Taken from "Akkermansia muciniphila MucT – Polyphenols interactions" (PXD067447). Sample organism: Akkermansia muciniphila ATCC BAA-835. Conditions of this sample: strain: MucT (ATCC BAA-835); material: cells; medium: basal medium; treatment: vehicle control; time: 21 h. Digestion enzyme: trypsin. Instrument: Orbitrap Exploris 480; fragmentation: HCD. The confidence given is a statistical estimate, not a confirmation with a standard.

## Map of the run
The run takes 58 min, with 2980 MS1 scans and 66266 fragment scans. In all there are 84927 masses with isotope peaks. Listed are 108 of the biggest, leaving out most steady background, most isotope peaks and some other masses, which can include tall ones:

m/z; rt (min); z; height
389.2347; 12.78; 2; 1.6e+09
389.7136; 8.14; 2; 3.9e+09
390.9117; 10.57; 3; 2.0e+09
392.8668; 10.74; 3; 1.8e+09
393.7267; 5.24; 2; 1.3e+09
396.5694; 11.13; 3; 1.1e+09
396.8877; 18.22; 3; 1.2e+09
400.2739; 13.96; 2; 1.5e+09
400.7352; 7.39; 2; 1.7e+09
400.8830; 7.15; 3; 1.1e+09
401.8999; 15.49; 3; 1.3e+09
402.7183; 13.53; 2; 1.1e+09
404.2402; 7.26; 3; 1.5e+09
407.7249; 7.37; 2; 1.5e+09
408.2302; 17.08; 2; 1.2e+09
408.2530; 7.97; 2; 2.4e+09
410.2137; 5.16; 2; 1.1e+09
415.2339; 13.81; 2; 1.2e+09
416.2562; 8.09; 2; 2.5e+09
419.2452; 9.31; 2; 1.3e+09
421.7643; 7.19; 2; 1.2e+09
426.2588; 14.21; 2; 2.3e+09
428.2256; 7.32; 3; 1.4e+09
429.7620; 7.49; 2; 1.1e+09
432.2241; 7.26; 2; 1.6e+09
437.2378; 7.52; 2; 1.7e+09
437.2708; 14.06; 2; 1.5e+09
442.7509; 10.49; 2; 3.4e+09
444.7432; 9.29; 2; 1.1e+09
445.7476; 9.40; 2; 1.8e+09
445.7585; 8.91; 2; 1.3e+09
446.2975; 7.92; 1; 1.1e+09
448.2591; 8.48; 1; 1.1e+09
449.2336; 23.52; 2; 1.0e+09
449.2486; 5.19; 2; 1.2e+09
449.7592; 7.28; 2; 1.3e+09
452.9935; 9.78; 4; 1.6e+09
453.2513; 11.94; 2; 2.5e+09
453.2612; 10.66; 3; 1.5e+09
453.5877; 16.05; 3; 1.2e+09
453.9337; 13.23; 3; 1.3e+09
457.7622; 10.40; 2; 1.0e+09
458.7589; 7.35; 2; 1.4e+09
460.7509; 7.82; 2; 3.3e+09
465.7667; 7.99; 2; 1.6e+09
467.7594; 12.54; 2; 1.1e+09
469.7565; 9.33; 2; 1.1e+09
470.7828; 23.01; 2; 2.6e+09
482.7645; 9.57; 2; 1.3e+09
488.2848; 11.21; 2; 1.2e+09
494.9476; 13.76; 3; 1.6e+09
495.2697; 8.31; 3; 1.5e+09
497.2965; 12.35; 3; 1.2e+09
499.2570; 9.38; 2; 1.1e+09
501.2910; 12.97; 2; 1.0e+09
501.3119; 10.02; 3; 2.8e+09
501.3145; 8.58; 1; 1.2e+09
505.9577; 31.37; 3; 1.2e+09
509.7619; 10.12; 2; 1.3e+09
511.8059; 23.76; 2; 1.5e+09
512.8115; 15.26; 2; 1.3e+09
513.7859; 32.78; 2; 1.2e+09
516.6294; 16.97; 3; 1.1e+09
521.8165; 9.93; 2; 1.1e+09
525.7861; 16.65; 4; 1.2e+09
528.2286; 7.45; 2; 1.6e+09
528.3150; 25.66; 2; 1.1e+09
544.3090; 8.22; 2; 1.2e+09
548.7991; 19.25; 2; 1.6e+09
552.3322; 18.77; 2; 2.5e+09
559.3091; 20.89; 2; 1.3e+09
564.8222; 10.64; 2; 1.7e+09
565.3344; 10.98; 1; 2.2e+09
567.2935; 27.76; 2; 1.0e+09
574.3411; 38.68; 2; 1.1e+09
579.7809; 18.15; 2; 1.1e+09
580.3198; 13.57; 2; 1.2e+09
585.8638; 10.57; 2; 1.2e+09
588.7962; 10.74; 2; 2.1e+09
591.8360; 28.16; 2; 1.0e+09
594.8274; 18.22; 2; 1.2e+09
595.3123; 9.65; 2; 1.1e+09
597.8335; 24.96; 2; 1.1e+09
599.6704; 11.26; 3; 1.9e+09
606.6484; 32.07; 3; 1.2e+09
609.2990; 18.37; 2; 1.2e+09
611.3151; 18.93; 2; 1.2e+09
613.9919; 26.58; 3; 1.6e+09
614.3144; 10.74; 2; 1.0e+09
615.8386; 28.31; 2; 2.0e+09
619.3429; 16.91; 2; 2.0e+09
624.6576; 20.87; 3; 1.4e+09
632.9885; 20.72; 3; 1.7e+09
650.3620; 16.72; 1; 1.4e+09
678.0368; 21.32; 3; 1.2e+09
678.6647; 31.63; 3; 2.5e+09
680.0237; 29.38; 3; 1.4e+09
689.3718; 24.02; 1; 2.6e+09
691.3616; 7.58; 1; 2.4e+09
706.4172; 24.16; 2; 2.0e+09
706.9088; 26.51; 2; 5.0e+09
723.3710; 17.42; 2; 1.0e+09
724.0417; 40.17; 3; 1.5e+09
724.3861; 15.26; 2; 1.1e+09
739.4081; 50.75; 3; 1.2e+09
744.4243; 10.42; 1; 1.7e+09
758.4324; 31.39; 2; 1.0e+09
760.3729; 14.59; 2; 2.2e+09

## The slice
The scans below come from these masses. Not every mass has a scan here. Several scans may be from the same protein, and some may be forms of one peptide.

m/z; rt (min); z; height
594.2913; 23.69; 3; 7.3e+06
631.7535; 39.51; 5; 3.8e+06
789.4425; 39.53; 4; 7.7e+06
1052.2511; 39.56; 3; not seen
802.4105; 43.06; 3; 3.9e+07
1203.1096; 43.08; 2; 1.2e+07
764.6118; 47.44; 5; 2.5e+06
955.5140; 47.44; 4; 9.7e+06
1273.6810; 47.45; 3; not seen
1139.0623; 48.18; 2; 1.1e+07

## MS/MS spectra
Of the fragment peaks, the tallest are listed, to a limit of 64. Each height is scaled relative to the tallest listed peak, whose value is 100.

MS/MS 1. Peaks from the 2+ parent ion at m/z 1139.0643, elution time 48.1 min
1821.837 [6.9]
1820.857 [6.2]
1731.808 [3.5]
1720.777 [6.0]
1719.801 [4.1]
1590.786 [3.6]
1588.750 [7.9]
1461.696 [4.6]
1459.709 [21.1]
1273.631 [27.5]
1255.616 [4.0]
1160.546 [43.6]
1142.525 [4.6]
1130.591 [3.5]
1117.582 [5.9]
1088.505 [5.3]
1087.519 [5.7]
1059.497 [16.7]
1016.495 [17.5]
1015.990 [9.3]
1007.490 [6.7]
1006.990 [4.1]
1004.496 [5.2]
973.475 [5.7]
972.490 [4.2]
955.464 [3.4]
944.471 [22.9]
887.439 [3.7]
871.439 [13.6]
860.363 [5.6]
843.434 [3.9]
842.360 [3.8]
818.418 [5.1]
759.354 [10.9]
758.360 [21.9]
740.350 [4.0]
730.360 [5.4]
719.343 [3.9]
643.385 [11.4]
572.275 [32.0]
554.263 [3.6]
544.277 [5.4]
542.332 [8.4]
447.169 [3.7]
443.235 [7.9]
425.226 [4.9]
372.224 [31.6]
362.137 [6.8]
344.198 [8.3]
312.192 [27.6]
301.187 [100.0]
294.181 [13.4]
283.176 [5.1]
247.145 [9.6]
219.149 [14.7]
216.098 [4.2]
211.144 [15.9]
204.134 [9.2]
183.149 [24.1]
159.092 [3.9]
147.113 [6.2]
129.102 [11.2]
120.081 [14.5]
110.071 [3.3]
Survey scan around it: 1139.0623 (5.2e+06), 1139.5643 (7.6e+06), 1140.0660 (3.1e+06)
Possible identities:
1. FVPITMEWLTDGEDTGLAPGK (prob. 0.99)
Source protein: exo-alpha-sialidase (Amuc_0625, B2UPI5)
Marked peaks:
* 301.187 = y3
* 1160.546 = y12
* 572.275 = PITME internal
* 372.224 = y4
* 312.192 = PIT internal
* 1273.631 = y13
* 183.149 = PI-CO internal
* 944.471 = y10
* 758.360 = PITMEW internal
* 1459.709 = y14
* 1016.495 = y19²⁺+i
* 1059.497 = y11
* 211.144 = PI internal
* 219.149 = a2
* 120.081 = imm. F
* 294.181 = PIT-H2O internal
* 643.385 = y7
* 129.102 = y1-H2O
* 247.145 = b2
* 1015.990 = y19²⁺
* 204.134 = y2
* 542.332 = y6
* 344.198 = b3
* 443.235 = PITM internal
* 1588.750 = y15
* 362.137 = TME internal
* 1007.490 = y19-NH3²⁺
* 147.113 = y1
* 1820.857 = y17
* 1117.582 = b9
* 730.360 = y14²⁺
* 1004.496 = b8
* 818.418 = b7
* 283.176 = y3-H2O
* 1142.525 = y12-H2O
* 1006.990 = y19-H2O²⁺
* 1719.801 = y16
* 1255.616 = y13-H2O
* 159.092 = imm. W
* 887.439 = y9
* 447.169 = MEW internal

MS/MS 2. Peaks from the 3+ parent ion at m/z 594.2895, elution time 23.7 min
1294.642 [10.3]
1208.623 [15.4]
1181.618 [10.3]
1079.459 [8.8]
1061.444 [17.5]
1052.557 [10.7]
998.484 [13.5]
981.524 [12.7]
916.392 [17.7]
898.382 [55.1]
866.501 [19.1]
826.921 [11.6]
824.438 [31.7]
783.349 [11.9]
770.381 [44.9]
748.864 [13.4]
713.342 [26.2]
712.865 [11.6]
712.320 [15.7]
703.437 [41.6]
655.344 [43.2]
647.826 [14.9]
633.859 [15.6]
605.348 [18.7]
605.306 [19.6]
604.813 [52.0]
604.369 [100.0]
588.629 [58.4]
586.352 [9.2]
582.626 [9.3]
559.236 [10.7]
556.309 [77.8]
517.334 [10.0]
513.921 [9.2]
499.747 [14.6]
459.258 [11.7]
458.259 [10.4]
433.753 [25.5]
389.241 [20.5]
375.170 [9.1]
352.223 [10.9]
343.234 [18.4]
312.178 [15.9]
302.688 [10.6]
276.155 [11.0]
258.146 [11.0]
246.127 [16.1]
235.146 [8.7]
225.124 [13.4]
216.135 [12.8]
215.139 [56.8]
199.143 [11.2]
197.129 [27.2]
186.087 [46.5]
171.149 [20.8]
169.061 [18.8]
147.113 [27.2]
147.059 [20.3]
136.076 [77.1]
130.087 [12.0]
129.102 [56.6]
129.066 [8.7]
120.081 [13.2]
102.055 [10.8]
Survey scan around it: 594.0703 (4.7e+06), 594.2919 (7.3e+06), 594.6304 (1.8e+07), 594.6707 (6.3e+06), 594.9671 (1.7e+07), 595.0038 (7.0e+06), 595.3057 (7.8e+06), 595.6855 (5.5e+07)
Possible identities:
1. GQVAMSYDNGKTWPVK (prob. 0.90)
Source protein: exo-alpha-sialidase (Amuc_0625, B2UPI5)
Marked peaks:
* 136.076 = imm. Y
* 129.102 = y1-H2O
* 186.087 = b2
* 147.113 = y1
* 713.342 = y12²⁺
* 169.061 = b2-NH3
* 343.234 = y3
* 647.826 = y11²⁺
* 748.864 = y13²⁺
* 130.087 = y1-NH3
* 1294.642 = y11

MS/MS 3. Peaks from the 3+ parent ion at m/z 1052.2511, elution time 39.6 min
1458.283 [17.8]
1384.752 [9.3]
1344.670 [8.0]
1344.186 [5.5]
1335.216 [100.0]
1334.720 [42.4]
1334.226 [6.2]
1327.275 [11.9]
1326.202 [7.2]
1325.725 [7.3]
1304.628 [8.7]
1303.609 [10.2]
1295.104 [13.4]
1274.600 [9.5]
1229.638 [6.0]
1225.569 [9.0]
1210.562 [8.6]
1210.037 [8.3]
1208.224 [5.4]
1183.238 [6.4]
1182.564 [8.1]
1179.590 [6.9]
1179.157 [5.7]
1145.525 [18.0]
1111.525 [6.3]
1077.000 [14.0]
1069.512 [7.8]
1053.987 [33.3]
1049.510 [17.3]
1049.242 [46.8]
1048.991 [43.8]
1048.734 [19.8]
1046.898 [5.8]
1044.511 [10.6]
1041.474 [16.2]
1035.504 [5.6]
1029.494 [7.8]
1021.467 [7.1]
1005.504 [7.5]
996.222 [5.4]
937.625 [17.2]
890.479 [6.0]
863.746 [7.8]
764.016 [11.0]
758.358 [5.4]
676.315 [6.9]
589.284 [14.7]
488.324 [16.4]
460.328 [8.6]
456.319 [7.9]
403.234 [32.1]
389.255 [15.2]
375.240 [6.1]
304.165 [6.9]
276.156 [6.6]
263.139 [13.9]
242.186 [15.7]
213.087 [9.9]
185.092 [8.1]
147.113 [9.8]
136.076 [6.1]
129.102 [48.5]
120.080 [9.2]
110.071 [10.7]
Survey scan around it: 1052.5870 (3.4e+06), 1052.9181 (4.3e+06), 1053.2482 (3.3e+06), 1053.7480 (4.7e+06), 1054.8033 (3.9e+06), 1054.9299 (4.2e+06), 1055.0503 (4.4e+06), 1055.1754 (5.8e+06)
Possible identities:
1. LKFVPITMEWLTDGEDTGLAPGKKAPVLK (prob. 0.60)
Source protein: exo-alpha-sialidase (Amuc_0625, B2UPI5), if the peptide is right
Marked peaks:
* 129.102 = y1-H2O
* 937.625 = y9
* 488.324 = b4
* 242.186 = b2
* 389.255 = b3
* 147.113 = y1
* 120.080 = imm. F
* 460.328 = a4
* 456.319 = y4
* 1334.226 = y25²⁺
* 890.479 = y18-NH3²⁺

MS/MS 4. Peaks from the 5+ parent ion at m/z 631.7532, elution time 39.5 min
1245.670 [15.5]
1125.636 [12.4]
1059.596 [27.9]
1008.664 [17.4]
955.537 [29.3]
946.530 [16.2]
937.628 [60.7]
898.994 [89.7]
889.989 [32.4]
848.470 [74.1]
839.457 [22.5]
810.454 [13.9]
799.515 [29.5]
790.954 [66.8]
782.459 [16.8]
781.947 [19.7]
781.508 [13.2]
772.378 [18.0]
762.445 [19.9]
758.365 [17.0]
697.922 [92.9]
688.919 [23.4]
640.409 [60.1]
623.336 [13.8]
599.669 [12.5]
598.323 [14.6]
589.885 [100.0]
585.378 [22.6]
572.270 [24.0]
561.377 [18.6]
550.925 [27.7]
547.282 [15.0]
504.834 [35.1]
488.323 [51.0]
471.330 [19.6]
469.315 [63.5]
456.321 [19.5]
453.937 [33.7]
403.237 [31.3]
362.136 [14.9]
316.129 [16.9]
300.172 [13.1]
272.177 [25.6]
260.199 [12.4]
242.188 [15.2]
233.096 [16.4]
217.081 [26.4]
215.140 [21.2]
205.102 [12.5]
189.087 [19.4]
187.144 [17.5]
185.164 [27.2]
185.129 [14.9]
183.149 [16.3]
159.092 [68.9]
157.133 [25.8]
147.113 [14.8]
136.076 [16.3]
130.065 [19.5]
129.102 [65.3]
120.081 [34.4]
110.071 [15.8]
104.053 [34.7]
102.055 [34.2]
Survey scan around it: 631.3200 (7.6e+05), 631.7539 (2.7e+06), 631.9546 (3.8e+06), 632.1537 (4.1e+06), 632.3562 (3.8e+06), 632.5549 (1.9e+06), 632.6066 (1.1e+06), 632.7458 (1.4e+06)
Possible identities:
1. LKFVPITMEWLTDGEDTGLAPGKKAPVLK (prob. 0.99)
Source protein: exo-alpha-sialidase (Amuc_0625, B2UPI5)
Marked peaks:
* 589.885 = y12²⁺
* 697.922 = y14²⁺
* 898.994 = y18²⁺
* 848.470 = y17²⁺
* 159.092 = imm. W
* 790.954 = y16²⁺
* 129.102 = y1-H2O
* 469.315 = y9²⁺
* 937.628 = y9
* 640.409 = y13²⁺
* 488.323 = b4
* 504.834 = y10²⁺
* 104.053 = imm. M
* 120.081 = imm. F
* 102.055 = imm. E
* 889.989 = y18-H2O²⁺
* 799.515 = b7
* 955.537 = y19²⁺
* 1059.596 = b9
* 217.081 = TD internal
* 157.133 = LA-CO internal
* 272.177 = WL-CO internal
* 688.919 = y14-H2O²⁺
* 585.378 = b5
* 839.457 = y17-H2O²⁺
* 215.140 = IT internal
* 762.445 = y15²⁺
* 781.947 = y16-H2O²⁺
* 456.321 = y4
* 189.087 = TD-CO internal
* 561.377 = y11²⁺
* 187.144 = IT-CO internal
* 1008.664 = y10
* 316.129 = EW internal
* 233.096 = TM internal
* 946.530 = y19-H2O²⁺
* 1245.670 = b10
* 242.188 = b2
* 185.129 = LA internal
* 147.113 = y1
* 623.336 = b10²⁺
* 781.508 = b7-H2O
* 300.172 = WL internal
* 205.102 = TM-CO internal
* 599.669 = y18³⁺
* 260.199 = y2

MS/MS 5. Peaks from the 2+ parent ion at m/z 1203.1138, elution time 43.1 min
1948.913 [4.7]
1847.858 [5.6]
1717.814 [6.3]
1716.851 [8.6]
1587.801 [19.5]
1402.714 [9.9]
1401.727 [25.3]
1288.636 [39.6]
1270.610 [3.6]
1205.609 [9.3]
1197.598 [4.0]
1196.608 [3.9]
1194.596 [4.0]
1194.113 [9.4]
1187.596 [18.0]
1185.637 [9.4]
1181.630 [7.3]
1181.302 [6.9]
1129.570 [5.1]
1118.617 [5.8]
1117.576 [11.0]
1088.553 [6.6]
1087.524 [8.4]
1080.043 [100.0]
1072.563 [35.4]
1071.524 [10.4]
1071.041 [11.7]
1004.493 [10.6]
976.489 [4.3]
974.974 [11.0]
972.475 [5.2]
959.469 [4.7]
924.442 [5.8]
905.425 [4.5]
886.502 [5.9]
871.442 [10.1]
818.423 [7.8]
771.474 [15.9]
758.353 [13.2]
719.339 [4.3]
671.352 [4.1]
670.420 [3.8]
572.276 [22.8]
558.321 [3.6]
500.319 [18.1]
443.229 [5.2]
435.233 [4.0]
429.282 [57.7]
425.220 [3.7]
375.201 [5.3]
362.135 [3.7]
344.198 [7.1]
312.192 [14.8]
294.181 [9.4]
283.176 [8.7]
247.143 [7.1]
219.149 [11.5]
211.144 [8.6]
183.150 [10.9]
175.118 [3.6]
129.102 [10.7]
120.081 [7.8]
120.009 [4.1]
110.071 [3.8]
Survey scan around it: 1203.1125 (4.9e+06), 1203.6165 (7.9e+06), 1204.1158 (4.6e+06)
Against scan 1, this peptide measures about 128.10 Da heavier. Shared peaks include scan 1's b2, b3, b7, b8 and b9. Moved by the same mass: scan 1's y3 to 429.282 (y4 here), y4 to 500.319 (y5 here), y6 to 670.420 (y7 here), y7 to 771.474 (y8 here), y10 to 1072.563 (y11 here).
Possible identities:
1. FVPITMEWLTDGEDTGLAPGKK (prob. 0.99)
Source protein: exo-alpha-sialidase (Amuc_0625, B2UPI5)
Marked peaks:
* 1080.043 = y20²⁺
* 429.282 = y4
* 1288.636 = y13
* 1072.563 = y11
* 1401.727 = y14
* 572.276 = PITME internal
* 1587.801 = y15
* 500.319 = y5
* 1187.596 = y12
* 771.474 = y8
* 312.192 = PIT internal
* 758.353 = PITMEW internal
* 1071.041 = y20-H2O²⁺
* 219.149 = a2
* 974.974 = y18²⁺
* 1117.576 = b9
* 183.150 = PI-CO internal
* 129.102 = y1-H2O
* 1004.493 = b8
* 1071.524 = y20-NH3²⁺
* 1194.113 = precursor-H2O²⁺
* 294.181 = PIT-H2O internal
* 283.176 = PGK internal
* 1716.851 = y16
* 211.144 = PI internal
* 120.081 = imm. F
* 818.423 = b7
* 247.143 = b2
* 344.198 = b3
* 886.502 = y9
* 924.442 = y17²⁺
* 1847.858 = y17
* 443.229 = PITM internal
* 1129.570 = y21²⁺
* 1948.913 = y18
* 671.352 = b6-H2O
* 1194.596 = precursor-NH3²⁺
* 670.420 = y7
* 1270.610 = y13-H2O
* 558.321 = b5

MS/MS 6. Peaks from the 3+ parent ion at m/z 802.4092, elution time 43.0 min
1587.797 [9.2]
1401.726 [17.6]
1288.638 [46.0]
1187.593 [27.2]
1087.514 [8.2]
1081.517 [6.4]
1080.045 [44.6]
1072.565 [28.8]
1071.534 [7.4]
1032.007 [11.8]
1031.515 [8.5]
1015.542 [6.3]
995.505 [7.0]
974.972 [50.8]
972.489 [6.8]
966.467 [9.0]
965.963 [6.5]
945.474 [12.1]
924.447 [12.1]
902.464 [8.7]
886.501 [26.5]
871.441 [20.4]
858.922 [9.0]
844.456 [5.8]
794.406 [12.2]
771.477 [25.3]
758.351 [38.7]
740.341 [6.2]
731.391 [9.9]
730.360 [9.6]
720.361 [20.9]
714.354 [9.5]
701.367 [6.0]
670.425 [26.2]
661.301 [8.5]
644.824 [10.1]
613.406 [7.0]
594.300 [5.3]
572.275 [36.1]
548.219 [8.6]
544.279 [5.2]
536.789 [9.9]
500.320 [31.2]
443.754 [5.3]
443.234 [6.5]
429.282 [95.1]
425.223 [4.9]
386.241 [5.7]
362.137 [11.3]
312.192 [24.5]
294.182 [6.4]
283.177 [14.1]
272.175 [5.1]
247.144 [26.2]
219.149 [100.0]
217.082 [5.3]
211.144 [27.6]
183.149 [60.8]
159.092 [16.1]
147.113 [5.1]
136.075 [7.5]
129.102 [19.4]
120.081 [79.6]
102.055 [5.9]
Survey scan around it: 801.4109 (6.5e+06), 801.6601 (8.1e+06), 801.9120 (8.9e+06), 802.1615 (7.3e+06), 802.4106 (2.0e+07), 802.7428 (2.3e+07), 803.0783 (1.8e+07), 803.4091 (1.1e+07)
The same neutral mass as scan 5, in a different charge state and at about the same time. Recurring here: that scan's y11, y12, y13, y14, y15, y17²⁺, y18²⁺ and y20²⁺.
Possible identities:
1. FVPITMEWLTDGEDTGLAPGKK (prob. 0.99)
Source protein: exo-alpha-sialidase (Amuc_0625, B2UPI5)
Marked peaks:
* 219.149 = a2
* 429.282 = y4
* 120.081 = imm. F
* 183.149 = PI-CO internal
* 974.972 = y18²⁺
* 1288.638 = y13
* 1080.045 = y20²⁺
* 758.351 = PITMEW internal
* 572.275 = PITME internal
* 500.320 = y5
* 1072.565 = y11
* 211.144 = PI internal
* 1187.593 = y12
* 886.501 = y9
* 247.144 = b2
* 670.425 = y7
* 771.477 = y8
* 312.192 = PIT internal
* 720.361 = y20³⁺
* 129.102 = y1-H2O
* 1401.726 = y14
* 159.092 = imm. W
* 283.177 = PGK internal
* 794.406 = y15²⁺
* 924.447 = y17²⁺
* 362.137 = TME internal
* 644.824 = y13²⁺
* 536.789 = y11²⁺
* 1587.797 = y15
* 858.922 = y16²⁺
* 966.467 = y18-NH3²⁺
* 548.219 = TMEW internal
* 1031.515 = y19²⁺
* 1071.534 = y20-NH3²⁺
* 613.406 = y6
* 965.963 = y18-H2O²⁺
* 443.234 = PITM internal
* 294.182 = PIT-H2O internal
* 1015.542 = y10
* 701.367 = y14²⁺
* 102.055 = imm. E
* 386.241 = y8²⁺
* 443.754 = y9²⁺
* 594.300 = y12²⁺
* 217.082 = TD internal
* 147.113 = y1

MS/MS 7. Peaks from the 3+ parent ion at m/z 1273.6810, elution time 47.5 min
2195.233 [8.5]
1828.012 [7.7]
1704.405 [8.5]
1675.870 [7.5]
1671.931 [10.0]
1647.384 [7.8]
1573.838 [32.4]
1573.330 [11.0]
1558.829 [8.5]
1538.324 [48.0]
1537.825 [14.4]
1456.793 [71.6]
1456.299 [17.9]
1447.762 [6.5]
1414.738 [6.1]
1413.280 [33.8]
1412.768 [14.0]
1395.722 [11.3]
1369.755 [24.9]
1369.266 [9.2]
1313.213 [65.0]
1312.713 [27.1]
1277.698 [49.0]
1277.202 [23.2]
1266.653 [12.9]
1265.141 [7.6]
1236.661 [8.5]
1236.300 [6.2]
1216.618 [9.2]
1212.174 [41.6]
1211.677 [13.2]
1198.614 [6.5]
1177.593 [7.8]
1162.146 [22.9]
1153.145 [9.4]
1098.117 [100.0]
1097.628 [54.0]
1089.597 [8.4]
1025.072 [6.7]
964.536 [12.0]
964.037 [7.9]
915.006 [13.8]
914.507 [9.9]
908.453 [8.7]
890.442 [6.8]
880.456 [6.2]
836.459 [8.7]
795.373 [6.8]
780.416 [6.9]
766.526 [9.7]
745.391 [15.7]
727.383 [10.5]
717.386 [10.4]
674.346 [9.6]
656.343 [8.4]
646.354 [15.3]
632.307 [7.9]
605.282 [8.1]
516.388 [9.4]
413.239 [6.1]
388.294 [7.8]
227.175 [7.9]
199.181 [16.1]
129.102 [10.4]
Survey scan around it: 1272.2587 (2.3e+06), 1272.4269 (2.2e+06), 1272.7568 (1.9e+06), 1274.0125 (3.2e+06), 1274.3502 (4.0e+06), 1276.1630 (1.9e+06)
Possible identities:
1. LLGEGGFAYSSLAMVEPGIVGVLYEENQEHIKKLK (prob. 0.99)
Source protein: exo-alpha-sialidase (Amuc_0625, B2UPI5)
Marked peaks:
* 1313.213 = y23²⁺+i
* 1097.628 = y19²⁺
* 1277.698 = y22²⁺+i
* 1538.324 = y27²⁺+i
* 1413.280 = y25²⁺+i
* 1573.838 = y28²⁺+i
* 1312.713 = y23²⁺
* 1277.202 = y22²⁺
* 1162.146 = y20²⁺
* 1456.299 = y26²⁺
* 199.181 = a2
* 745.391 = b8
* 646.354 = a7
* 1537.825 = y27²⁺
* 1412.768 = y25²⁺
* 915.006 = y15²⁺+i
* 1211.677 = y21²⁺
* 1266.653 = b13
* 964.536 = y16²⁺+i
* 1573.330 = y28²⁺
* 727.383 = b8-H2O
* 129.102 = y1-H2O
* 1671.931 = y13
* 914.507 = y15²⁺
* 766.526 = y6
* 674.346 = b7
* 516.388 = y4
* 1153.145 = y20-H2O²⁺
* 1369.266 = y24²⁺
* 836.459 = y13²⁺
* 908.453 = b9
* 1558.829 = y12
* 656.343 = b7-H2O
* 227.175 = b2
* 964.037 = y16²⁺
* 1177.593 = b12-H2O
* 388.294 = y3
* 1828.012 = y15
* 890.442 = b9-H2O
* 1447.762 = y26-NH3²⁺
* 880.456 = a9
* 413.239 = b4

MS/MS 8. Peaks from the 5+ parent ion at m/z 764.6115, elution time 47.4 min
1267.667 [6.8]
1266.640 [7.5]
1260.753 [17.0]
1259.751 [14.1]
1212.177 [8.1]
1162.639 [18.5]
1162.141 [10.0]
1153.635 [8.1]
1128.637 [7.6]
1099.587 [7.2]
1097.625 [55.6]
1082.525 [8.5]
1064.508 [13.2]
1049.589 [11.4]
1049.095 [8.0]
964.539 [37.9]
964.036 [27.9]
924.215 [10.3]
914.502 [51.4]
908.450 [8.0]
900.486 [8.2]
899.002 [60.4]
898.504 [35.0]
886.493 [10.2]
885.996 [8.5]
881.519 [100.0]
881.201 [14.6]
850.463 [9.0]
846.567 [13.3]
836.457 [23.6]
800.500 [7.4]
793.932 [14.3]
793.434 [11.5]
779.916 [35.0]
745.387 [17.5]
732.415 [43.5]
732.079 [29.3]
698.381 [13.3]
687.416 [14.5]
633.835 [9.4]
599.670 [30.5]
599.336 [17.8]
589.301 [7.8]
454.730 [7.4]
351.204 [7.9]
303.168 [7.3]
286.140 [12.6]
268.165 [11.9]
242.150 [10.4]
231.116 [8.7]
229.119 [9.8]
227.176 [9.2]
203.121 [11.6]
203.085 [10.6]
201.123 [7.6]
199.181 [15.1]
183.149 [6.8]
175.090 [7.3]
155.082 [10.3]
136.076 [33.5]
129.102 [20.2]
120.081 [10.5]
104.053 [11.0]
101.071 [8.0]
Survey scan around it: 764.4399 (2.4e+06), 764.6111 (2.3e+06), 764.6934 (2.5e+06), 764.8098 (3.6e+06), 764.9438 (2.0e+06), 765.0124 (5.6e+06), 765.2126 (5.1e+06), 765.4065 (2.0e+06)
The same neutral mass as scan 7, in a different charge state and at about the same time. Shared peaks include scan 7's b8, b9, b13, y13²⁺, y15²⁺, y16²⁺, y19²⁺ and y20²⁺.
Possible identities:
1. LLGEGGFAYSSLAMVEPGIVGVLYEENQEHIKKLK (prob. 0.90)
Source protein: exo-alpha-sialidase (Amuc_0625, B2UPI5)
Marked peaks:
* 1097.625 = y19²⁺
* 914.502 = y15²⁺
* 732.415 = y19³⁺+i
* 964.539 = y16²⁺+i
* 779.916 = y12²⁺
* 136.076 = imm. Y
* 732.079 = y19³⁺
* 964.036 = y16²⁺
* 836.457 = y13²⁺
* 129.102 = y1-H2O
* 1162.639 = y20²⁺+i
* 745.387 = b8
* 199.181 = a2
* 698.381 = y11²⁺
* 1064.508 = b11-H2O
* 268.165 = PGI internal
* 1049.589 = y18²⁺+i
* 104.053 = imm. M
* 120.081 = imm. F
* 886.493 = y14²⁺+i
* 1162.141 = y20²⁺
* 227.176 = b2
* 885.996 = y14²⁺
* 1082.525 = b11
* 1153.635 = y20-NH3²⁺
* 1049.095 = y18²⁺
* 101.071 = imm. Q
* 908.450 = b9
* 1266.640 = b13
Apparently also in the isolation window: GDIQPGIRLPLVPLAEEKEAQLSALLQR (4+), giving b3 286.140, y6 687.416, y7 800.500, y10 1128.637, b12 1259.751

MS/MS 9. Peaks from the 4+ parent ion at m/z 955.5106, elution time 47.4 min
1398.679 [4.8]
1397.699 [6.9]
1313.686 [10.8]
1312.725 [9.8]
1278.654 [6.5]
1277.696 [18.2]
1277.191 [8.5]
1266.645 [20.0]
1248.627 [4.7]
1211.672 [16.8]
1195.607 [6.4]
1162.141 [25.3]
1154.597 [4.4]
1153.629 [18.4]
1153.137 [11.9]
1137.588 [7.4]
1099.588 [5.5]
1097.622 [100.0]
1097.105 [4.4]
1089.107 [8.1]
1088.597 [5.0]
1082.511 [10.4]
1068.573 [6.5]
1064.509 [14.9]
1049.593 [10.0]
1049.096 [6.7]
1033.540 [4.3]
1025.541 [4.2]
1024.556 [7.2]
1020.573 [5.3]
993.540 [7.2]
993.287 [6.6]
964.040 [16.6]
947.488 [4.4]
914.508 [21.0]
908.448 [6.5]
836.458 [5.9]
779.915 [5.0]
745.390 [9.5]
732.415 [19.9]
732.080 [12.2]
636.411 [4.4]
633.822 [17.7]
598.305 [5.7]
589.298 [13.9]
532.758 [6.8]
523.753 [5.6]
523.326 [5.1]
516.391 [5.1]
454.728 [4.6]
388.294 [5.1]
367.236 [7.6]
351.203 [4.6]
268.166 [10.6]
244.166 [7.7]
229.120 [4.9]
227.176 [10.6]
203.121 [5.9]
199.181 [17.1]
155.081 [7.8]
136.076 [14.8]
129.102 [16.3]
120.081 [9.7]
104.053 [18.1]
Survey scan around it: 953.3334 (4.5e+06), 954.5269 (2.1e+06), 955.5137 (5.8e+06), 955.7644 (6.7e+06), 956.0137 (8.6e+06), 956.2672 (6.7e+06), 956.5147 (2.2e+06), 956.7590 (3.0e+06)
The same neutral mass as scan 8, in a different charge state and at about the same time. Recurring here: scan 8's y12²⁺, y13²⁺, y15²⁺, y16²⁺, y18²⁺, y19²⁺, y19³⁺ and y20²⁺.
Possible identities:
1. LLGEGGFAYSSLAMVEPGIVGVLYEENQEHIKKLK (prob. 0.99)
Source protein: exo-alpha-sialidase (Amuc_0625, B2UPI5)
Marked peaks:
* 1097.622 = y19²⁺
* 1162.141 = y20²⁺
* 914.508 = y15²⁺
* 1266.645 = b13
* 732.415 = y19³⁺+i
* 1153.629 = y20-NH3²⁺
* 1277.696 = y22²⁺+i
* 104.053 = imm. M
* 199.181 = a2
* 1211.672 = y21²⁺
* 964.040 = y16²⁺
* 129.102 = y1-H2O
* 1064.509 = b11-H2O
* 136.076 = imm. Y
* 732.080 = y19³⁺
* 1153.137 = y20-H2O²⁺
* 268.166 = PGI internal
* 227.176 = b2
* 1082.511 = b11
* 1049.593 = y18²⁺+i
* 1312.725 = y23²⁺
* 120.081 = imm. F
* 745.390 = b8
* 1277.191 = y22²⁺
* 1089.107 = y19-NH3²⁺
* 155.081 = PG internal
* 367.236 = PGIV internal
* 1397.699 = b14
* 1049.096 = y18²⁺
* 908.448 = b9
* 1195.607 = b12
* 836.458 = y13²⁺
* 1020.573 = y17²⁺
* 523.326 = PGIVGV internal
* 516.391 = y4
* 388.294 = y3
* 779.915 = y12²⁺
* 1088.597 = y19-H2O²⁺
* 229.120 = VE internal
* 1248.627 = b13-H2O
* 1025.541 = y27³⁺

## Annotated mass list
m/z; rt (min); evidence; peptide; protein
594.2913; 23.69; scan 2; GQVAMSYDNGKTWPVK; exo-alpha-sialidase (B2UPI5)
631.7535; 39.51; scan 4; LKFVPITMEWLTDGEDTGLAPGKKAPVLK; exo-alpha-sialidase (B2UPI5)
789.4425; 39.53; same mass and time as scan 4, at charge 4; LKFVPITMEWLTDGEDTGLAPGKKAPVLK; exo-alpha-sialidase (B2UPI5)
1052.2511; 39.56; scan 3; LKFVPITMEWLTDGEDTGLAPGKKAPVLK (uncertain); exo-alpha-sialidase (B2UPI5), if the peptide is right
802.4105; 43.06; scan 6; FVPITMEWLTDGEDTGLAPGKK; exo-alpha-sialidase (B2UPI5)
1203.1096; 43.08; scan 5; FVPITMEWLTDGEDTGLAPGKK; exo-alpha-sialidase (B2UPI5)
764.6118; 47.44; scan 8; LLGEGGFAYSSLAMVEPGIVGVLYEENQEHIKKLK; exo-alpha-sialidase (B2UPI5)
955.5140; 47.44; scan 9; LLGEGGFAYSSLAMVEPGIVGVLYEENQEHIKKLK; exo-alpha-sialidase (B2UPI5)
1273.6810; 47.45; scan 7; LLGEGGFAYSSLAMVEPGIVGVLYEENQEHIKKLK; exo-alpha-sialidase (B2UPI5)
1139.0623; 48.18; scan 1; FVPITMEWLTDGEDTGLAPGK; exo-alpha-sialidase (B2UPI5)

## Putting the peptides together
- Scans 1, 2, 4, 5, 6, 7, 8 and 9: 5 peptides of exo-alpha-sialidase (Amuc_0625, B2UPI5). These scans cover residues 341-356 and 358-419 of its 419 residues. Scan 3 may belong here too.